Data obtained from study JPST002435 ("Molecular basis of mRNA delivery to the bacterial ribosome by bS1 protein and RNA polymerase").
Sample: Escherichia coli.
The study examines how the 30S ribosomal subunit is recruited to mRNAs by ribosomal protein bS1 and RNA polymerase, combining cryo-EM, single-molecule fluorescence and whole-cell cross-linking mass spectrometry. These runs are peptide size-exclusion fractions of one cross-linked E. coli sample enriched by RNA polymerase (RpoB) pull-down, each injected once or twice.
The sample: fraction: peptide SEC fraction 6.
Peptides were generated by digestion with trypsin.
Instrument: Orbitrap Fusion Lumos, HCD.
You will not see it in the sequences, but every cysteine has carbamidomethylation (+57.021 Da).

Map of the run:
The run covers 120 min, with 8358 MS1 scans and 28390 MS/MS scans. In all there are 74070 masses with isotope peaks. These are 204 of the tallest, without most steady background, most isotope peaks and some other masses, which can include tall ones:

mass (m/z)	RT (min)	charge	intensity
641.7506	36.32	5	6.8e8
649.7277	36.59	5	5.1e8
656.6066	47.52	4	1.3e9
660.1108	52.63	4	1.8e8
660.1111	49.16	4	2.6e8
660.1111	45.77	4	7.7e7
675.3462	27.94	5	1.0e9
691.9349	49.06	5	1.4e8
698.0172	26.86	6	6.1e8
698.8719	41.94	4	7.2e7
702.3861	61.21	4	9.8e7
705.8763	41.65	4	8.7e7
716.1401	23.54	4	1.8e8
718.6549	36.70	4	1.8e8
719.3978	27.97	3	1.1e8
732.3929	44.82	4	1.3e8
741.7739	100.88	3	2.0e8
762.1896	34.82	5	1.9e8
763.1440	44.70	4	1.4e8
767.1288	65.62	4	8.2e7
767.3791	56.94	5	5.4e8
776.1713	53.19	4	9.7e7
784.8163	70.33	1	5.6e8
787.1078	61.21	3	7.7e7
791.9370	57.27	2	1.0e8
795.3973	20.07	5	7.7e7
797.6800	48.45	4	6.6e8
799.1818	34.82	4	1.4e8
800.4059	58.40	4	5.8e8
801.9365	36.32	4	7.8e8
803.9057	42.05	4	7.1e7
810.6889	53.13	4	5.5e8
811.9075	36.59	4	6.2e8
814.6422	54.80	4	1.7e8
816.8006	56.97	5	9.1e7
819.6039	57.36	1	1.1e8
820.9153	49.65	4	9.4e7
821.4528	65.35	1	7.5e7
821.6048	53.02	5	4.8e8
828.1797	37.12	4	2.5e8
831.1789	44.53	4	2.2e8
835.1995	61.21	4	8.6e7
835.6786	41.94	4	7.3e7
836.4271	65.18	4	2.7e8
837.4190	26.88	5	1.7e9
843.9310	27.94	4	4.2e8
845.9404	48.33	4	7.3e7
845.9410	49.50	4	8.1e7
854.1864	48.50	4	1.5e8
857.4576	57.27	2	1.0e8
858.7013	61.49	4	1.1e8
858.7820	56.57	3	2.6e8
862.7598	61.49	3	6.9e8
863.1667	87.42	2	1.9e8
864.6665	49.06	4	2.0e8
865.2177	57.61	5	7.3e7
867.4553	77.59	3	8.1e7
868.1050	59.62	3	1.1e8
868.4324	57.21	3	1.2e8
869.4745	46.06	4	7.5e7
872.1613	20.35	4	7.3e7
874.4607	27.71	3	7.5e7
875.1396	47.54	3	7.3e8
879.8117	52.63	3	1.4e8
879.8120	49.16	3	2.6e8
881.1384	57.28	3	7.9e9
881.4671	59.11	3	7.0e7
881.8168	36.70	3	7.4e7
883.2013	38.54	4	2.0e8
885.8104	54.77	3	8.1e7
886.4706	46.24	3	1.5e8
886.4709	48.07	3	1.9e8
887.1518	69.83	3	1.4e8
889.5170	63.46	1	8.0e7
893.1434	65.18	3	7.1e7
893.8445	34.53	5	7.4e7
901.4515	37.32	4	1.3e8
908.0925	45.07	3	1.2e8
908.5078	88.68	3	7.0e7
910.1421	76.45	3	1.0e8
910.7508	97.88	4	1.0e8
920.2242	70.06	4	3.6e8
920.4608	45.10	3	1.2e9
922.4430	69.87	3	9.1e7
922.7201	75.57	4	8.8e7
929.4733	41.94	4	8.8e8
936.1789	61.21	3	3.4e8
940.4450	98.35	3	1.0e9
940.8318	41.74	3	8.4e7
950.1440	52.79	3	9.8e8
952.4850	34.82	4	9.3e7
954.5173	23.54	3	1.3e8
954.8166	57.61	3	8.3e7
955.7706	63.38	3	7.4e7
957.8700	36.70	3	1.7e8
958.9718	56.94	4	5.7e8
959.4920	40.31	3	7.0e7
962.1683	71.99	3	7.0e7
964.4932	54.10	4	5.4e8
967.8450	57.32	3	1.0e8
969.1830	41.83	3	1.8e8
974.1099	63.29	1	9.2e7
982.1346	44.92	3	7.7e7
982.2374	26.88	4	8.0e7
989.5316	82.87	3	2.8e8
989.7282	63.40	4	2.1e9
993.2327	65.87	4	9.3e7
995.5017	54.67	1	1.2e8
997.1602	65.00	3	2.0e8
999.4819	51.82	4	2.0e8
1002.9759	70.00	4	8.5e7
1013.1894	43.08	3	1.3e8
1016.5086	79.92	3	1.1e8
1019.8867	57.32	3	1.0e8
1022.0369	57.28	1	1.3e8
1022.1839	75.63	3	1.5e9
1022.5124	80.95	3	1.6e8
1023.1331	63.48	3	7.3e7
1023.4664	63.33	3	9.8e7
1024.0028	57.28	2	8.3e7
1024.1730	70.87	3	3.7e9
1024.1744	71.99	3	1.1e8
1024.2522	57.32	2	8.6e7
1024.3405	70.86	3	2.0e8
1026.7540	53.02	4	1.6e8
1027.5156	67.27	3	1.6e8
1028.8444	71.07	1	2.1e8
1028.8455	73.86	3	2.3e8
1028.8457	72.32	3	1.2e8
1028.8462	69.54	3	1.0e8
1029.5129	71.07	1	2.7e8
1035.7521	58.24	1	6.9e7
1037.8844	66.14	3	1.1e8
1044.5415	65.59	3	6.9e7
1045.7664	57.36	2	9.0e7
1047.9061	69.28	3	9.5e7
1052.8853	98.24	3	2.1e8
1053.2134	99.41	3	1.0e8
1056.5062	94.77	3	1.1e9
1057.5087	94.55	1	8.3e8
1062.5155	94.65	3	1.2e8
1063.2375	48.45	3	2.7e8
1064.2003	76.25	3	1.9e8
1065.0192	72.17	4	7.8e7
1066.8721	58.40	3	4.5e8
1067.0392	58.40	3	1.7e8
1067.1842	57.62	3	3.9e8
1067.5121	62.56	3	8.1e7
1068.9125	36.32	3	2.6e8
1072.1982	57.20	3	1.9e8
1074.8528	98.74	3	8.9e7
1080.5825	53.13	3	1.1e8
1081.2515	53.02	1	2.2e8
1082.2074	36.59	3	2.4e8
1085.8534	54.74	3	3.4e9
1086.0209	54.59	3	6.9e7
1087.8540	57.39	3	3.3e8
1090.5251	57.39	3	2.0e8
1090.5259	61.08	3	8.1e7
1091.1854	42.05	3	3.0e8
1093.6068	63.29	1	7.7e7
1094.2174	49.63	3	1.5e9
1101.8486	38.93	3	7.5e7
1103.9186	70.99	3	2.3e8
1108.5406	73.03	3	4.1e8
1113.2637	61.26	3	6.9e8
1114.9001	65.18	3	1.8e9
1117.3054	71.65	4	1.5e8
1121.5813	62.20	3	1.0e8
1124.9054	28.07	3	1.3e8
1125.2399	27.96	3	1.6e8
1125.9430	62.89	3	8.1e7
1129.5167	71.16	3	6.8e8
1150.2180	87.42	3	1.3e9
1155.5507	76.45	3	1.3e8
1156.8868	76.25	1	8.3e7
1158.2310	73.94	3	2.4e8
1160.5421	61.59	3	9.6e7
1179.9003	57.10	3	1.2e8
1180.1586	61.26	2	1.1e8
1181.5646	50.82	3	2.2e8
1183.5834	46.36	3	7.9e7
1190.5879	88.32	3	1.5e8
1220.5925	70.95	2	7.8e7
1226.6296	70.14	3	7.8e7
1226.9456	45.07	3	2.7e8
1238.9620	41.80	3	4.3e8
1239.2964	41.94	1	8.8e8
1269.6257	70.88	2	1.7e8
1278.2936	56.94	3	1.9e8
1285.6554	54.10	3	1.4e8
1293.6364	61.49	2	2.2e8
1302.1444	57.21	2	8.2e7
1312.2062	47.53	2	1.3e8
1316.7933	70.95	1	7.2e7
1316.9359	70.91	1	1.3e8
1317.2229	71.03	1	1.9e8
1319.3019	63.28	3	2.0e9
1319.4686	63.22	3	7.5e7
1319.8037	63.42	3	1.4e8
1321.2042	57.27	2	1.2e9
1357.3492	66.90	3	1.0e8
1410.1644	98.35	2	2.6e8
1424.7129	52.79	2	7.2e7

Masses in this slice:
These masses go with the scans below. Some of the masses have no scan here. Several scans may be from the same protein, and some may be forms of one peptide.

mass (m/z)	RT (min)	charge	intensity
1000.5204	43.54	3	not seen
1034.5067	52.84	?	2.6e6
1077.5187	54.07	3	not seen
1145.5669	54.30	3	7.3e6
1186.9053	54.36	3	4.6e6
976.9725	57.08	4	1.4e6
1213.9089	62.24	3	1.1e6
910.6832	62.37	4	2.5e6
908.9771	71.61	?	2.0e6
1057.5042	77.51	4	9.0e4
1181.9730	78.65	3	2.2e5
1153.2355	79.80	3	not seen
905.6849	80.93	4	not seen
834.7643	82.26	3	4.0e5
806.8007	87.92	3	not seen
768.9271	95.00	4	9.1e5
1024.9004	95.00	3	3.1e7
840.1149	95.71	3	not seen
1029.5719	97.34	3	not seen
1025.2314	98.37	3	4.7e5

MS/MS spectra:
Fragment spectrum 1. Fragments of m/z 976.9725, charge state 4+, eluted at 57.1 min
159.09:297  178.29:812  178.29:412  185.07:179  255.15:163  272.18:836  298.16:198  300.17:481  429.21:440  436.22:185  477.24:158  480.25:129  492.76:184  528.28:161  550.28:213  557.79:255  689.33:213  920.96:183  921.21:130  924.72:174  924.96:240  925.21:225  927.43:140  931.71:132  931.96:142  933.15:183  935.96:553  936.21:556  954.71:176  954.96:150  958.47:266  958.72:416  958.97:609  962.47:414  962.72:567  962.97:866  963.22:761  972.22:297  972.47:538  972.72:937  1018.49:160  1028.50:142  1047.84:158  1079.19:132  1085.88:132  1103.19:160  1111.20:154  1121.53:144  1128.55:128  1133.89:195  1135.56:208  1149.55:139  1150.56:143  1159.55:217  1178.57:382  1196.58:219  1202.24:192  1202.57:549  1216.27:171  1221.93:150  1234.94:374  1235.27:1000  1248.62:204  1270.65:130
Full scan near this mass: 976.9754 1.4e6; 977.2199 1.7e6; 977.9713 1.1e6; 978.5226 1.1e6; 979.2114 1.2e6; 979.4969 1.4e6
Best candidate: unassigned

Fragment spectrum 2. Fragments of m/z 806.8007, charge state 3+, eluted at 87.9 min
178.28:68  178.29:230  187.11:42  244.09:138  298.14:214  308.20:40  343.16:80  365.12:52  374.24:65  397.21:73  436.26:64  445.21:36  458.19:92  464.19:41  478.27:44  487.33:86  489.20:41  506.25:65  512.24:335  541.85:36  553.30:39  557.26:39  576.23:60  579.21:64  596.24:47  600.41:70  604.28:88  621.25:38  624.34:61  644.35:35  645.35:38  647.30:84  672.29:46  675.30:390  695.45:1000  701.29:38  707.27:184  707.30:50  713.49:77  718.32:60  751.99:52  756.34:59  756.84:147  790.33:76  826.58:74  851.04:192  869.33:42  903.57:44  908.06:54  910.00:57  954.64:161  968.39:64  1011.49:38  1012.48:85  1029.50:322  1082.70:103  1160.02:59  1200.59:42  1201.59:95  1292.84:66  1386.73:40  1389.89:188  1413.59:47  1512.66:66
Best candidate: AENAAFNPTLPPLQGALILLNLK (prob. 0.99)
Source protein: Cytidine deaminase (cdd, Q8X648)
Marked peaks: [(374.24, "y_3"), (487.33, "y_4"), (600.41, "y_5"), (713.49, "y_6"), (826.58, "y_7"), (954.64, "y_9"), (1082.70, "y_10"), (541.85, "y_10 2+"), (1292.84, "y_12"), (1389.89, "y_13"), (695.45, "y_13 2+"), (751.99, "y_14 2+"), (851.04, "y_16 2+"), (908.06, "y_17 2+"), (604.28, "b_6"), (718.32, "b_7"), (1029.50, "b_10"), (701.29, "b_7-NH3"), (1011.49, "b_10-H2O"), (1012.48, "b_10-NH3"), (244.09, "int(EN)"), (308.20, "int(LPP)"), (436.26, "int(PPLQ)")]

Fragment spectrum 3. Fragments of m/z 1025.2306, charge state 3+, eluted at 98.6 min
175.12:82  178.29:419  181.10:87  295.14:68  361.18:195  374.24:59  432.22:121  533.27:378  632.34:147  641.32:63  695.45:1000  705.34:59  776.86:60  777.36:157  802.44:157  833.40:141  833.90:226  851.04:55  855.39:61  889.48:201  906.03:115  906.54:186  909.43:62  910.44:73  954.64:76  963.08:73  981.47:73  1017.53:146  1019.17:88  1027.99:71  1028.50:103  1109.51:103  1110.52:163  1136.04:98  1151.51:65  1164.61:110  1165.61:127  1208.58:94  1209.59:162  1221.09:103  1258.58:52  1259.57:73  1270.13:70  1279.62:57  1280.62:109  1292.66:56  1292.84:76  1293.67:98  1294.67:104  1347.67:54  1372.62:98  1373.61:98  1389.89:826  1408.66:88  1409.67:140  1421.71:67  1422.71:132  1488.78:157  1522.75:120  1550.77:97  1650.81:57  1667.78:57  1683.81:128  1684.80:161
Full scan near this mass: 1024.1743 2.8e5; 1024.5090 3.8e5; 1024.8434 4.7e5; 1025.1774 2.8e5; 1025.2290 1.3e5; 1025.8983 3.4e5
Best candidate: IFSGSYAENAAFNPTLPPLQGALILLNLK via the M+1 peak (prob. 0.35) / IFSGSYAENAAFN(deam)PTLPPLQGALILLNLK (prob. 0.35) / IFSGSYAEN(deam)AAFNPTLPPLQGALILLNLK (prob. 0.15)
Source protein: Cytidine deaminase (cdd, Q8X648)
Marked peaks (first sequence): [(374.24, "y_3"), (954.64, "y_9"), (1292.84, "y_12"), (1389.89, "y_13"), (695.45, "y_13 2+"), (851.04, "y_16 2+"), (855.39, "b_8"), (1258.58, "b_12"), (1372.62, "b_13"), (1683.81, "b_16"), (1259.57, "b_12 isotope"), (1684.80, "b_16 isotope")]

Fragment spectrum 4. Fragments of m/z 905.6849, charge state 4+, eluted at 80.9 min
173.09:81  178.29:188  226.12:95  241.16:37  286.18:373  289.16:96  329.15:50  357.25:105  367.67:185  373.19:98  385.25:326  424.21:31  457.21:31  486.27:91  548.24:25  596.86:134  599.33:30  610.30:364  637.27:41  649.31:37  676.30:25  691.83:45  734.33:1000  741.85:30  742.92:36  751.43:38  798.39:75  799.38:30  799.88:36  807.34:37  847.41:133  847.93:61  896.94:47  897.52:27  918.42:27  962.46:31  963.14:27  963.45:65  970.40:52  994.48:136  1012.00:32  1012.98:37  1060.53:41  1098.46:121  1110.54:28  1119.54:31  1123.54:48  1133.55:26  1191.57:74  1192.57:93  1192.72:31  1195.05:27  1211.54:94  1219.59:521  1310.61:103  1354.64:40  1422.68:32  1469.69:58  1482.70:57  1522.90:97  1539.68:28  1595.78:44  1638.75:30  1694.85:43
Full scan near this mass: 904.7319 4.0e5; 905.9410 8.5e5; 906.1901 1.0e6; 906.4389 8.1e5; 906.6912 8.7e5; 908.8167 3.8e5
Best candidate: TALVPYSAEQMYQLVNDVQSYPQFLPGCTGSR (prob. 0.99)
Source protein: Ribosome association toxin RatA (ratA, P0AGL5)
Marked peaks: [(637.27, "y_6"), (734.33, "y_7"), (367.67, "y_7 2+"), (847.41, "y_8"), (424.21, "y_8 2+"), (994.48, "y_9"), (1219.59, "y_11"), (610.30, "y_11 2+"), (691.83, "y_12 2+"), (1469.69, "y_13"), (799.38, "y_14 2+"), (963.45, "y_17 2+"), (1012.98, "y_18 2+"), (1133.55, "y_20 2+"), (173.09, "b_2"), (286.18, "b_3"), (385.25, "b_4"), (1060.53, "b_10"), (1191.57, "b_11"), (1354.64, "b_12"), (1482.70, "b_13"), (1595.78, "b_14"), (1694.85, "b_15"), (357.25, "a_4"), (226.12, "int(PQ)"), (329.15, "int(AEQ)"), (373.19, "int(PQF)"), (457.21, "int(NDVQ)"), (486.27, "int(PQFL)"), (548.24, "int(PYSAE)"), (676.30, "int(PYSAEQ)"), (799.88, "y_14 2+ isotope"), (1192.57, "b_11 isotope")]

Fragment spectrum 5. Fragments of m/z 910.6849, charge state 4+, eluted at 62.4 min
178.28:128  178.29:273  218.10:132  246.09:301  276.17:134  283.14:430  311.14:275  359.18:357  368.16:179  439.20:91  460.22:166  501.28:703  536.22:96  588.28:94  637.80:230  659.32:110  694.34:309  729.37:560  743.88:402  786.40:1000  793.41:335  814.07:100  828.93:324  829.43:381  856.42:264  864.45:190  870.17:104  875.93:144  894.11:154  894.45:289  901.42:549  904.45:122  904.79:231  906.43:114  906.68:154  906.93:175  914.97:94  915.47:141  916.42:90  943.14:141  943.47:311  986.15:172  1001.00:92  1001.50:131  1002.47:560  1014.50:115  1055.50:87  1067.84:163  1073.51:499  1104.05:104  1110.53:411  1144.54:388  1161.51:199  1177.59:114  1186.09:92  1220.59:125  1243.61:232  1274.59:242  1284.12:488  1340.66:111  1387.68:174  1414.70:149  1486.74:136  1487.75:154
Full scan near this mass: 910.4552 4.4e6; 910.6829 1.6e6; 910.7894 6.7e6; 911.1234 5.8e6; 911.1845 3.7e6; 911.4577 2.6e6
Best candidate: YFGANMEFIGATMQQTVHAEQSAISHAWLSGEK (prob. 0.90)
Source protein: Cytidine deaminase (cdd, Q8X648)
Marked peaks: [(1014.50, "y_9"), (875.93, "y_16 2+"), (1104.05, "y_20 2+"), (1284.12, "y_24 2+"), (856.42, "y_24 3+"), (1340.66, "y_25 2+"), (894.11, "y_25 3+"), (943.14, "y_26 3+"), (986.15, "y_27 3+"), (1067.84, "y_29 3+"), (1110.53, "y_31 3+"), (311.14, "b_2"), (368.16, "b_3"), (439.20, "b_4"), (536.22, "b_5-NH3"), (283.14, "a_2"), (906.43, "p-NH3 4+"), (894.45, "y_25 3+ isotope"), (906.68, "p-NH3 4+ isotope"), (906.93, "p-NH3 4+ 2nd isotope"), (943.47, "y_26 3+ isotope")]

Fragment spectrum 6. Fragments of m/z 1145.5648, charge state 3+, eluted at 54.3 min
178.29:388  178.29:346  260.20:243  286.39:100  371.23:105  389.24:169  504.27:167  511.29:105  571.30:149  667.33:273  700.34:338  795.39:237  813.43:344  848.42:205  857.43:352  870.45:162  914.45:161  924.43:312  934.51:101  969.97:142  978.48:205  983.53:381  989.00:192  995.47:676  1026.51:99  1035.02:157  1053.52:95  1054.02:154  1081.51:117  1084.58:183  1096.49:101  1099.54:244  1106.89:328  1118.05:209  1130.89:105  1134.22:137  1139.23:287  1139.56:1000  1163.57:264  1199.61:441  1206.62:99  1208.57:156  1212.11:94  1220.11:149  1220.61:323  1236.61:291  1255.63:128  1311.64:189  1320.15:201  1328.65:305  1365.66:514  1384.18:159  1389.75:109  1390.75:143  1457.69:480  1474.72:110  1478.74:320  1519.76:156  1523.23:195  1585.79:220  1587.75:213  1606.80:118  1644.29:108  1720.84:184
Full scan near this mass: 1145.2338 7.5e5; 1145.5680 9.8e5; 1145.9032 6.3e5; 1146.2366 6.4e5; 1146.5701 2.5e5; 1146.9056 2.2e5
Best candidate: no reliable match

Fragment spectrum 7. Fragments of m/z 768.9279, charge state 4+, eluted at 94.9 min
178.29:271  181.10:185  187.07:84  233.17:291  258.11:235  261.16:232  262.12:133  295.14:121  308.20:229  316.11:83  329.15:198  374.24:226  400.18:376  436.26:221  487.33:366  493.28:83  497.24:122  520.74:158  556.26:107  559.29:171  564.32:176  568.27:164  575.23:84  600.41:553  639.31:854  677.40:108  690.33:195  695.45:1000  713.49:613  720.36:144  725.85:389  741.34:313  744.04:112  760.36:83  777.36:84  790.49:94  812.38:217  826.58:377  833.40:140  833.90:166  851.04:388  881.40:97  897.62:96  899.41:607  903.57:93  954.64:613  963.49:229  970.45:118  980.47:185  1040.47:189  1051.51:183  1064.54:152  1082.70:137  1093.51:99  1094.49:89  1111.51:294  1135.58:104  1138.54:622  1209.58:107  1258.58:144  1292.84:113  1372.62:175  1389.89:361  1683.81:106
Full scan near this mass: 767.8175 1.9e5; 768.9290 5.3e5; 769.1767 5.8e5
Compared with scan 2, this peptide measures about 654.30 Da heavier. Shared peaks include scan 2's y_6, y_7, y_9, y_10, y_12, y_13, y_13 2+ and y_16 2+. Shifted by that mass: scan 2's b_6 to 1258.58 (b_12 here), b_7 to 1372.62 (b_13 here), b_10 to 1683.81 (b_16 here).
Best candidate: IFSGSYAENAAFNPTLPPLQGALILLNLK (prob. 0.99)
Source protein: Cytidine deaminase (cdd, Q8X648)
Marked peaks: [(374.24, "y_3"), (487.33, "y_4"), (600.41, "y_5"), (713.49, "y_6"), (826.58, "y_7"), (897.62, "y_8"), (954.64, "y_9"), (1082.70, "y_10"), (1292.84, "y_12"), (1389.89, "y_13"), (695.45, "y_13 2+"), (851.04, "y_16 2+"), (261.16, "b_2"), (1040.47, "b_10"), (1111.51, "b_11"), (1258.58, "b_12"), (1372.62, "b_13"), (1683.81, "b_16"), (1093.51, "b_11-H2O"), (1094.49, "b_11-NH3"), (233.17, "a_2"), (262.12, "int(FN)"), (308.20, "int(LPP)"), (436.26, "int(PPLQ)"), (493.28, "int(PPLQG)"), (564.32, "int(PPLQGA)")]

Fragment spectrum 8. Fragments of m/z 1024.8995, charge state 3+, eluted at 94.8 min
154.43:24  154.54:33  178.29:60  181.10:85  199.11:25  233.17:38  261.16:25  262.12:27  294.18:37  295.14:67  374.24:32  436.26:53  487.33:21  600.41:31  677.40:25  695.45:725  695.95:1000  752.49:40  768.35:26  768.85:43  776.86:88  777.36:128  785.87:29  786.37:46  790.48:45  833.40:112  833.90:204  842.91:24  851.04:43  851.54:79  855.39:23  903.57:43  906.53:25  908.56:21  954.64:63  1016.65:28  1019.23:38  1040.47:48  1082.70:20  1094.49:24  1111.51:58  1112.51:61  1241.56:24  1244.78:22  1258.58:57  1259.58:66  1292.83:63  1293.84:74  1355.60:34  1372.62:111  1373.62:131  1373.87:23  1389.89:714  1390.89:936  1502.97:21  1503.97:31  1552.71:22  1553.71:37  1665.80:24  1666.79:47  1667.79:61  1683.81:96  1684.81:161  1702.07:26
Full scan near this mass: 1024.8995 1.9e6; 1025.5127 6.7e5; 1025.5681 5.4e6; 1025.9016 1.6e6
The same neutral mass as scan 7, at another charge and at about the same time. The peaks in common include scan 7's y_4, y_5, y_9, y_10, y_12, y_13, y_13 2+ and y_16 2+.
Best candidate: IFSGSYAENAAFNPTLPPLQGALILLNLK (prob. 0.99)
Source protein: Cytidine deaminase (cdd, Q8X648)
Marked peaks: [(374.24, "y_3"), (487.33, "y_4"), (600.41, "y_5"), (954.64, "y_9"), (1082.70, "y_10"), (1292.83, "y_12"), (1389.89, "y_13"), (695.45, "y_13 2+"), (1502.97, "y_14"), (851.04, "y_16 2+"), (261.16, "b_2"), (855.39, "b_8"), (1040.47, "b_10"), (1111.51, "b_11"), (1258.58, "b_12"), (1372.62, "b_13"), (1683.81, "b_16"), (1094.49, "b_11-NH3"), (1241.56, "b_12-NH3"), (1355.60, "b_13-NH3"), (1552.71, "b_15-H2O"), (1665.80, "b_16-H2O"), (1666.79, "b_16-NH3"), (233.17, "a_2"), (1019.23, "p-NH3 3+"), (436.26, "int(PPLQ)"), (695.95, "y_13 2+ isotope"), (851.54, "y_16 2+ isotope"), (1112.51, "b_11 isotope"), (1259.58, "b_12 isotope"), (1293.84, "y_12 isotope"), (1373.62, "b_13 isotope"), (1390.89, "y_13 isotope"), (1503.97, "y_14 isotope"), (1553.71, "b_15-H2O isotope"), (1667.79, "b_16-NH3 isotope"), (1684.81, "b_16 isotope")]

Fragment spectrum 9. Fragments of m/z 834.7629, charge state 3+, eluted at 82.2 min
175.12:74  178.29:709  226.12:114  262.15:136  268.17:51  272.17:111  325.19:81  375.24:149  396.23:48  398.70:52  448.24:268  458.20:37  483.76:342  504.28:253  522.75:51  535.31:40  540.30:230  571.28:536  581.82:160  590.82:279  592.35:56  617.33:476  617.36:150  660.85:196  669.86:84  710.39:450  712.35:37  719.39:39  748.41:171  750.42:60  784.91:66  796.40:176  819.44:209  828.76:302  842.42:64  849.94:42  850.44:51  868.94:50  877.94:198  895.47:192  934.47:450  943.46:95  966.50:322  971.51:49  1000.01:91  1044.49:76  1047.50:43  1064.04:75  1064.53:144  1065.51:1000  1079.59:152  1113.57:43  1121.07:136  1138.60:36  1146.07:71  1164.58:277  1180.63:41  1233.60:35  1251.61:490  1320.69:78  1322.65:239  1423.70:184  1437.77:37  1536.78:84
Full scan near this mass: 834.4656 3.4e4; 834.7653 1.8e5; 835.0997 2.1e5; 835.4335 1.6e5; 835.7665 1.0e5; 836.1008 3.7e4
Best candidate: RDDAIPQVALTASVMDAMLELSR (prob. 0.99)
Source protein: Arabinose 5-phosphate isomerase GutQ (gutQ, Q8X4S5)
Marked peaks: [(175.12, "y_1"), (262.15, "y_2"), (375.24, "y_3"), (504.28, "y_4"), (617.36, "y_5"), (748.41, "y_6"), (819.44, "y_7"), (934.47, "y_8"), (1065.51, "y_9"), (1164.58, "y_10"), (1251.61, "y_11"), (1322.65, "y_12"), (1423.70, "y_13"), (712.35, "y_13 2+"), (1536.78, "y_14"), (458.20, "b_4"), (571.28, "b_5"), (796.40, "b_7"), (398.70, "b_7 2+"), (895.47, "b_8"), (448.24, "b_8 2+"), (966.50, "b_9"), (483.76, "b_9 2+"), (1079.59, "b_10"), (540.30, "b_10 2+"), (1180.63, "b_11"), (590.82, "b_11 2+"), (669.86, "b_13 2+"), (1437.77, "b_14"), (719.39, "b_14 2+"), (784.91, "b_15 2+"), (842.42, "b_16 2+"), (877.94, "b_17 2+"), (943.46, "b_18 2+"), (1000.01, "b_19 2+"), (1064.53, "b_20 2+"), (1121.07, "b_21 2+"), (1047.50, "y_9-H2O"), (1233.60, "y_11-H2O"), (581.82, "b_11-H2O 2+"), (617.33, "b_12-H2O 2+"), (1320.69, "b_13-H2O"), (660.85, "b_13-H2O 2+"), (710.39, "b_14-H2O 2+"), (868.94, "b_17-H2O 2+"), (828.76, "p-H2O 3+"), (226.12, "int(PQ)"), (325.19, "int(PQV)"), (396.23, "int(PQVA)")]

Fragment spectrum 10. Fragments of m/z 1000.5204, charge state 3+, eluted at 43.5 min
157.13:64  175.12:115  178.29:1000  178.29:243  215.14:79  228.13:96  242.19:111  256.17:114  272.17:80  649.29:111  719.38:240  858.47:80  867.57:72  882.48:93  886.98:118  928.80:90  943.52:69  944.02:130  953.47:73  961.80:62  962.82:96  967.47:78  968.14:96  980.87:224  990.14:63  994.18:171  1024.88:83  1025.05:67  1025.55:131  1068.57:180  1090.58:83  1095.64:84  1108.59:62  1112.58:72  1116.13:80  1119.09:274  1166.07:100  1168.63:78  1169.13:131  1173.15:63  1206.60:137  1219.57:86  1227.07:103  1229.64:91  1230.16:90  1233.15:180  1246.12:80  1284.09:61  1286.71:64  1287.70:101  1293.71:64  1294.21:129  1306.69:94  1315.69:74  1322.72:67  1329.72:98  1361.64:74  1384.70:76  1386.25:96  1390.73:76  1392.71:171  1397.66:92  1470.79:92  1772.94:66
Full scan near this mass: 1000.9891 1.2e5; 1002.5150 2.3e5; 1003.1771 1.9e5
Best candidate: not identified

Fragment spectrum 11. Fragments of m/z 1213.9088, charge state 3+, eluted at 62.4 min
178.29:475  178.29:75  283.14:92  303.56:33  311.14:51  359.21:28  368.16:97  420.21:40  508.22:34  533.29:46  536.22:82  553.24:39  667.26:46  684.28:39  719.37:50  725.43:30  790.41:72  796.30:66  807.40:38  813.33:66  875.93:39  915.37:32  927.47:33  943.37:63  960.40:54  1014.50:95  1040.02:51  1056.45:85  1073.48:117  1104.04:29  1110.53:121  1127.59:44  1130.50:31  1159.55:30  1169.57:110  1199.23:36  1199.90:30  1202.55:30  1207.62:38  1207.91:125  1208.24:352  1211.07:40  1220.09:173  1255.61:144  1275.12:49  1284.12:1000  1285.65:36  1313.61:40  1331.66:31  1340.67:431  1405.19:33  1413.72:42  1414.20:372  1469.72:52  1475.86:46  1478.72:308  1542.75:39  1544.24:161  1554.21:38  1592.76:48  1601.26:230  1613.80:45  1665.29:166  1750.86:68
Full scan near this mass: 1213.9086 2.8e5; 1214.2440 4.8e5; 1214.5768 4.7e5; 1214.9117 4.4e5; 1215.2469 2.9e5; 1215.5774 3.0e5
The same neutral mass as scan 5, at another charge and at about the same time. Recurring here: that scan's b_2, b_3, y_9, y_16 2+, y_20 2+, y_24 2+, y_25 2+ and y_31 3+.
Best candidate: YFGANMEFIGATMQQTVHAEQSAISHAWLSGEK (prob. 0.99)
Source protein: Cytidine deaminase (cdd, Q8X648)
Marked peaks: [(420.21, "y_4"), (533.29, "y_5"), (719.37, "y_6"), (790.41, "y_7"), (927.47, "y_8"), (1014.50, "y_9"), (1127.59, "y_10"), (1285.65, "y_12"), (1413.72, "y_13"), (1542.75, "y_14"), (1613.80, "y_15"), (807.40, "y_15 2+"), (1750.86, "y_16"), (875.93, "y_16 2+"), (1040.02, "y_19 2+"), (1104.04, "y_20 2+"), (1169.57, "y_21 2+"), (1220.09, "y_22 2+"), (1255.61, "y_23 2+"), (1284.12, "y_24 2+"), (1340.67, "y_25 2+"), (1414.20, "y_26 2+"), (1478.72, "y_27 2+"), (1544.24, "y_28 2+"), (1601.26, "y_29 2+"), (1665.29, "y_31 2+"), (1110.53, "y_31 3+"), (1159.55, "y_32 3+"), (311.14, "b_2"), (368.16, "b_3"), (553.24, "b_5"), (684.28, "b_6"), (813.33, "b_7"), (960.40, "b_8"), (1073.48, "b_9"), (1130.50, "b_10"), (1313.61, "b_24 2+"), (1554.21, "b_28 2+"), (1275.12, "y_24-H2O 2+"), (1331.66, "y_25-H2O 2+"), (1405.19, "y_26-H2O 2+"), (1469.72, "y_27-H2O 2+"), (1592.76, "y_29-NH3 2+"), (536.22, "b_5-NH3"), (667.26, "b_6-NH3"), (796.30, "b_7-NH3"), (943.37, "b_8-NH3"), (1056.45, "b_9-NH3"), (283.14, "a_2"), (1207.91, "p-H2O 3+"), (1208.24, "p-NH3 3+")]

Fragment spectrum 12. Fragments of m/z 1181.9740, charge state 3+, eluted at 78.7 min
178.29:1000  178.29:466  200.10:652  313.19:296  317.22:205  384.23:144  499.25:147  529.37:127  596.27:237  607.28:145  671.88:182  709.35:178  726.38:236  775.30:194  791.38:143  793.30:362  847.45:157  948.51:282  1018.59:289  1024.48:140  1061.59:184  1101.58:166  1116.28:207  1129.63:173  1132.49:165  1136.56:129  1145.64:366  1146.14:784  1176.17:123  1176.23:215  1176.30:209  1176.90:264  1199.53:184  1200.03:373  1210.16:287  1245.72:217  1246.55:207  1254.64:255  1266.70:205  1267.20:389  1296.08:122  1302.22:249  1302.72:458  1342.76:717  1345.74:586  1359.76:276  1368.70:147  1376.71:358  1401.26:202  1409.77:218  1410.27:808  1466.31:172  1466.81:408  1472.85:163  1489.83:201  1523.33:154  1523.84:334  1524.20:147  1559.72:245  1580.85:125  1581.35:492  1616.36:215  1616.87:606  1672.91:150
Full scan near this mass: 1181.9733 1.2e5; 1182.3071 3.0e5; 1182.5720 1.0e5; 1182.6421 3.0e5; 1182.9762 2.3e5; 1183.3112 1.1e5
Best candidate: AQLADNLQSALEPILADKYFPALLTGEQVSSLK (prob. 0.99)
Source protein: Cytidine deaminase (cdd, Q8X648)
Marked peaks: [(847.45, "y_8"), (948.51, "y_9"), (1061.59, "y_10"), (1245.72, "y_12"), (1342.76, "y_13"), (671.88, "y_13 2+"), (1489.83, "y_14"), (1145.64, "y_21 2+"), (1210.16, "y_22 2+"), (1266.70, "y_23 2+"), (1302.22, "y_24 2+"), (1345.74, "y_25 2+"), (1409.77, "y_26 2+"), (1466.31, "y_27 2+"), (1523.33, "y_28 2+"), (1580.85, "y_29 2+"), (1616.36, "y_30 2+"), (1672.91, "y_31 2+"), (200.10, "b_2"), (313.19, "b_3"), (384.23, "b_4"), (499.25, "b_5"), (726.38, "b_7"), (1254.64, "b_12"), (1101.58, "b_20 2+"), (1401.26, "y_26-NH3 2+"), (596.27, "b_6-NH3"), (709.35, "b_7-NH3"), (1176.30, "p-NH3 3+"), (1146.14, "y_21 2+ isotope"), (1267.20, "y_23 2+ isotope"), (1302.72, "y_24 2+ isotope"), (1466.81, "y_27 2+ isotope"), (1523.84, "y_28 2+ isotope"), (1616.87, "y_30 2+ isotope")]

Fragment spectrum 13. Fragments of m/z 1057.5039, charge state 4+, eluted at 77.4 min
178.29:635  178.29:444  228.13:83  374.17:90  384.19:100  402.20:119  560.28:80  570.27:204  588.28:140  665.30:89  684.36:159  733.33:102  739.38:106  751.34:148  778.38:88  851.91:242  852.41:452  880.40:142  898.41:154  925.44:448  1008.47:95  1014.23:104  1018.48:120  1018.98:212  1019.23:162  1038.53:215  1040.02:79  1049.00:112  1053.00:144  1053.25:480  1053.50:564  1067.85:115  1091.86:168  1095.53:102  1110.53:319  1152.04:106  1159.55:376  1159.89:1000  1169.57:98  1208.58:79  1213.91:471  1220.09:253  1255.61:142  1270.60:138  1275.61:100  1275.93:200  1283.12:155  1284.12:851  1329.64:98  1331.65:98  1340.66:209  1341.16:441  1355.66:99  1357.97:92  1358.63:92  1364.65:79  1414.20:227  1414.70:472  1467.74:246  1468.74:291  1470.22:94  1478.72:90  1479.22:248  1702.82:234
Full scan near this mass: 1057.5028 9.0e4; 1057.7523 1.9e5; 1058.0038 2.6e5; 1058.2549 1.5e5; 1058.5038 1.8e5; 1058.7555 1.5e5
Relative to scan 5, this peptide measures about 587.28 Da heavier. Shared peaks include that scan's y_24 2+, y_25 2+, y_29 3+ and y_31 3+. Moved by the same mass, divided by the ion's charge: scan 5's b_2 to 898.41 (b_8 here), y_16 2+ to 1169.57 (y_21 2+ here).
Best candidate: GVSGTWYFGANMEFIGATMQQTVHAEQSAISHAWLSGEK (prob. 0.90)
Source protein: Cytidine deaminase (cdd, Q8X648)
Marked peaks: [(1040.02, "y_19 2+"), (1169.57, "y_21 2+"), (1220.09, "y_22 2+"), (1255.61, "y_23 2+"), (1284.12, "y_24 2+"), (1340.66, "y_25 2+"), (1414.20, "y_26 2+"), (1478.72, "y_27 2+"), (1067.85, "y_29 3+"), (1110.53, "y_31 3+"), (1159.55, "y_32 3+"), (1213.91, "y_33 3+"), (1275.93, "y_34 3+"), (1018.48, "y_37 4+"), (402.20, "b_5"), (588.28, "b_6"), (751.34, "b_7"), (898.41, "b_8"), (1095.53, "y_20-NH3 2+"), (1275.61, "y_24-NH3 2+"), (1331.65, "y_25-H2O 2+"), (1470.22, "y_27-NH3 2+"), (384.19, "b_5-H2O"), (570.27, "b_6-H2O"), (733.33, "b_7-H2O"), (880.40, "b_8-H2O"), (1008.47, "b_10-H2O"), (560.28, "a_6"), (1053.00, "p-H2O 4+"), (1053.25, "p-NH3 4+"), (1053.50, "p-NH3 4+ isotope"), (1159.89, "y_32 3+ isotope"), (1341.16, "y_25 2+ isotope"), (1414.70, "y_26 2+ isotope"), (1479.22, "y_27 2+ isotope")]

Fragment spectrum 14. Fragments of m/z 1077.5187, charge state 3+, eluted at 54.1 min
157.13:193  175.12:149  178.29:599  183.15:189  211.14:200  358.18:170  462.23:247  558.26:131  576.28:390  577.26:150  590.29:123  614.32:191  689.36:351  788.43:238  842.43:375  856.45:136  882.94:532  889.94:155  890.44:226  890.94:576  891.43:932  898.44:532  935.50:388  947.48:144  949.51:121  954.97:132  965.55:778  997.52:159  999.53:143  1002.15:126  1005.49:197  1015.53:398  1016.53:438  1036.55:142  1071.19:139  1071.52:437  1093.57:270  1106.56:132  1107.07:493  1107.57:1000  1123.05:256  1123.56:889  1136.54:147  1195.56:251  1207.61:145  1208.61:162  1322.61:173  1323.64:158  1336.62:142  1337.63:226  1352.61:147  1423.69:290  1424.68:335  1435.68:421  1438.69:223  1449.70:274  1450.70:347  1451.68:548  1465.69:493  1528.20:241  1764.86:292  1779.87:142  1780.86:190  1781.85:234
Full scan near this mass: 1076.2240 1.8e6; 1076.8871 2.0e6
Best candidate: DIKEQEVYMGEIQLMTDNGTFVINGTER (prob. 0.75) / other (prob. 0.25)
Marked peaks: [(175.12, "y_1"), (462.23, "y_4"), (576.28, "y_5"), (689.36, "y_6"), (788.43, "y_7"), (935.50, "y_8"), (1036.55, "y_9"), (1093.57, "y_10"), (1207.61, "y_11"), (1423.69, "y_13"), (898.44, "y_16 2+"), (614.32, "b_5"), (842.43, "b_7"), (1005.49, "b_8"), (1136.54, "b_9"), (1322.61, "b_11"), (1435.68, "b_12"), (954.97, "b_16 2+"), (558.26, "y_5-H2O"), (1071.52, "p-H2O 3+"), (1208.61, "y_11 isotope"), (1424.68, "y_13 isotope")]

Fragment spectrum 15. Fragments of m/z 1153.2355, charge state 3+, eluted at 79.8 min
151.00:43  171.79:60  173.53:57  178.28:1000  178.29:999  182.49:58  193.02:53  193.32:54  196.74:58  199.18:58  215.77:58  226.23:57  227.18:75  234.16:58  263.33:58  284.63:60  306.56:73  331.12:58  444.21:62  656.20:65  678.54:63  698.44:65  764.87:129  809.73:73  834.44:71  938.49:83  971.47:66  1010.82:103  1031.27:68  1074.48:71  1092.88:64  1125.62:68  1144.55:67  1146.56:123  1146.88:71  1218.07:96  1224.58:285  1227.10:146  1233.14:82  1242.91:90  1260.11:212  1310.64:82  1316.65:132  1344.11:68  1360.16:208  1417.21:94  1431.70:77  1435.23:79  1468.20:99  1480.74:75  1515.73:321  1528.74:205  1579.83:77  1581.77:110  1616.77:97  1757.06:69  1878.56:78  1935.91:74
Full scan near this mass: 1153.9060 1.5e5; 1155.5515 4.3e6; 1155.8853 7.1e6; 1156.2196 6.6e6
Best candidate: LIAEPWDIAPGGYQVGNFPPLFAEWNDHFR via the M+1 peak (prob. 0.90)
Source protein: Glycogen debranching enzyme (glgX, Q8X6X8)
Marked peaks: [(1074.48, "y_8"), (1431.70, "y_11"), (1528.74, "y_12"), (764.87, "y_12 2+"), (1224.58, "y_21 2+"), (1260.11, "y_22 2+"), (1316.65, "y_23 2+"), (1515.73, "y_26 2+"), (227.18, "b_2"), (938.49, "b_8"), (199.18, "a_2")]

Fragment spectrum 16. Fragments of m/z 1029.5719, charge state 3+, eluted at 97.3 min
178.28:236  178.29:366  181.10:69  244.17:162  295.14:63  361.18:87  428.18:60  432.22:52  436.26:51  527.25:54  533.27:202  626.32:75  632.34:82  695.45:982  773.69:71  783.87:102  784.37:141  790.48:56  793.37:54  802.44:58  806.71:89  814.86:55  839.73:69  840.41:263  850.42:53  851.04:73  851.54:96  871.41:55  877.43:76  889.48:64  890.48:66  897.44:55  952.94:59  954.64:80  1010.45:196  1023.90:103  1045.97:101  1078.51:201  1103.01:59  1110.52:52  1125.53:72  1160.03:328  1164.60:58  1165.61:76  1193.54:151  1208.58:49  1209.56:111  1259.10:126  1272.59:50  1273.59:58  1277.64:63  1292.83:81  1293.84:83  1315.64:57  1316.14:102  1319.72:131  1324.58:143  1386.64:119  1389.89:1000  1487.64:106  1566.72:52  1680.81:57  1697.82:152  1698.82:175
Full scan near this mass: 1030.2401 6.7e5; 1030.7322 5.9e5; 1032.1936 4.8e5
Best candidate: IFSGSYAE(me)NAAFNPTLPPLQGALILLNLK (prob. 0.35) / other (prob. 0.65)
Source protein: Cytidine deaminase (cdd, Q8X648), if the peptide is right
Marked peaks: [(244.17, "y_4 2+"), (954.64, "y_9"), (1292.83, "y_12"), (1389.89, "y_13"), (695.45, "y_13 2+"), (851.04, "y_16 2+"), (1125.53, "b_11"), (1272.59, "b_12"), (1386.64, "b_13"), (1697.82, "b_16"), (1566.72, "b_15-H2O"), (1023.90, "p-NH3 3+"), (436.26, "int(PPLQ)"), (851.54, "y_16 2+ isotope"), (1273.59, "b_12 isotope"), (1293.84, "y_12 isotope"), (1698.82, "b_16 isotope")]

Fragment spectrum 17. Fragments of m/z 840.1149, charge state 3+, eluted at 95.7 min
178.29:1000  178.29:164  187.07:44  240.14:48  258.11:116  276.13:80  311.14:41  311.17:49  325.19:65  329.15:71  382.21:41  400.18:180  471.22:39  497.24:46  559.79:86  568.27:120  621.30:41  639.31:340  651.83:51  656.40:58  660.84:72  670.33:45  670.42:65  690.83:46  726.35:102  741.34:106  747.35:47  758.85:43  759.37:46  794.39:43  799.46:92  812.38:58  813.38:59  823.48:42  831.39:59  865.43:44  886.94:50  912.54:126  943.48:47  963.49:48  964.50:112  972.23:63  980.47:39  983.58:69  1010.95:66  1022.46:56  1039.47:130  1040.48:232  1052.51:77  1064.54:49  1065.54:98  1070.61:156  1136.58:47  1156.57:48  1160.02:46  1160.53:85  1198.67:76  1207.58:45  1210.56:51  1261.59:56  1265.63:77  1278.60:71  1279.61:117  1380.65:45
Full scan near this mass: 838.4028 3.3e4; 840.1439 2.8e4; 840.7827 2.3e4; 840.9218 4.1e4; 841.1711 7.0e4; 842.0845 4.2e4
Best candidate: FQTAFAQLADNLQSALE(me)PILADK (prob. 0.25) / FQTAFAQLADNLQSALEPILAD(me)K (prob. 0.10) / other (prob. 0.65)
Localization is not certain.
Source protein: Cytidine deaminase (cdd, Q8X648), if the peptide is right
Marked peaks (first sequence): [(656.40, "y_6"), (799.46, "y_7"), (912.54, "y_8"), (983.58, "y_9"), (1070.61, "y_10"), (1198.67, "y_11"), (276.13, "b_2"), (794.39, "b_7"), (1207.58, "b_11")]

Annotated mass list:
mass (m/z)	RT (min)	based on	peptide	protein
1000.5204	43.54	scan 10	unassigned	-
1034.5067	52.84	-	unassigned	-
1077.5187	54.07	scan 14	DIKEQEVYMGEIQLMTDNGTFVINGTER (uncertain)	-
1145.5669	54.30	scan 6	unassigned	-
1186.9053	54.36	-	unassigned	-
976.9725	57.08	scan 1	unassigned	-
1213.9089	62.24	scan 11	YFGANMEFIGATMQQTVHAEQSAISHAWLSGEK	cdd
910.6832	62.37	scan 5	YFGANMEFIGATMQQTVHAEQSAISHAWLSGEK	cdd
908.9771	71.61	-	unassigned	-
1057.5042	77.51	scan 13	GVSGTWYFGANMEFIGATMQQTVHAEQSAISHAWLSGEK	cdd
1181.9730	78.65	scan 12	AQLADNLQSALEPILADKYFPALLTGEQVSSLK	cdd
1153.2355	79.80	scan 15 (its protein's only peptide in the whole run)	LIAEPWDIAPGGYQVGNFPPLFAEWNDHFR via the M+1 peak	glgX (rests on one peptide)
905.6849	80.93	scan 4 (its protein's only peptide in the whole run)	TALVPYSAEQMYQLVNDVQSYPQFLPGCTGSR	ratA (rests on one peptide)
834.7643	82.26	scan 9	RDDAIPQVALTASVMDAMLELSR	gutQ
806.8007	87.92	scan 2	AENAAFNPTLPPLQGALILLNLK	cdd
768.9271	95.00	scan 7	IFSGSYAENAAFNPTLPPLQGALILLNLK	cdd
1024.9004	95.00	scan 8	IFSGSYAENAAFNPTLPPLQGALILLNLK	cdd
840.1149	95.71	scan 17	FQTAFAQLADNLQSALE(me)PILADK (only a guess)	cdd, if the peptide is right
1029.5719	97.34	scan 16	IFSGSYAE(me)NAAFNPTLPPLQGALILLNLK (only a guess)	cdd, if the peptide is right
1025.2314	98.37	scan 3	IFSGSYAENAAFNPTLPPLQGALILLNLK via the M+1 peak (modification uncertain)	cdd

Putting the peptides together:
- Scans 2, 3, 5, 7, 8, 11, 12 and 13: 5 peptides of Cytidine deaminase (cdd, Q8X648). These scans cover residues 10-42, 79-117 and 222-250 of its 294 residues. Scans 16 and 17 may belong here too.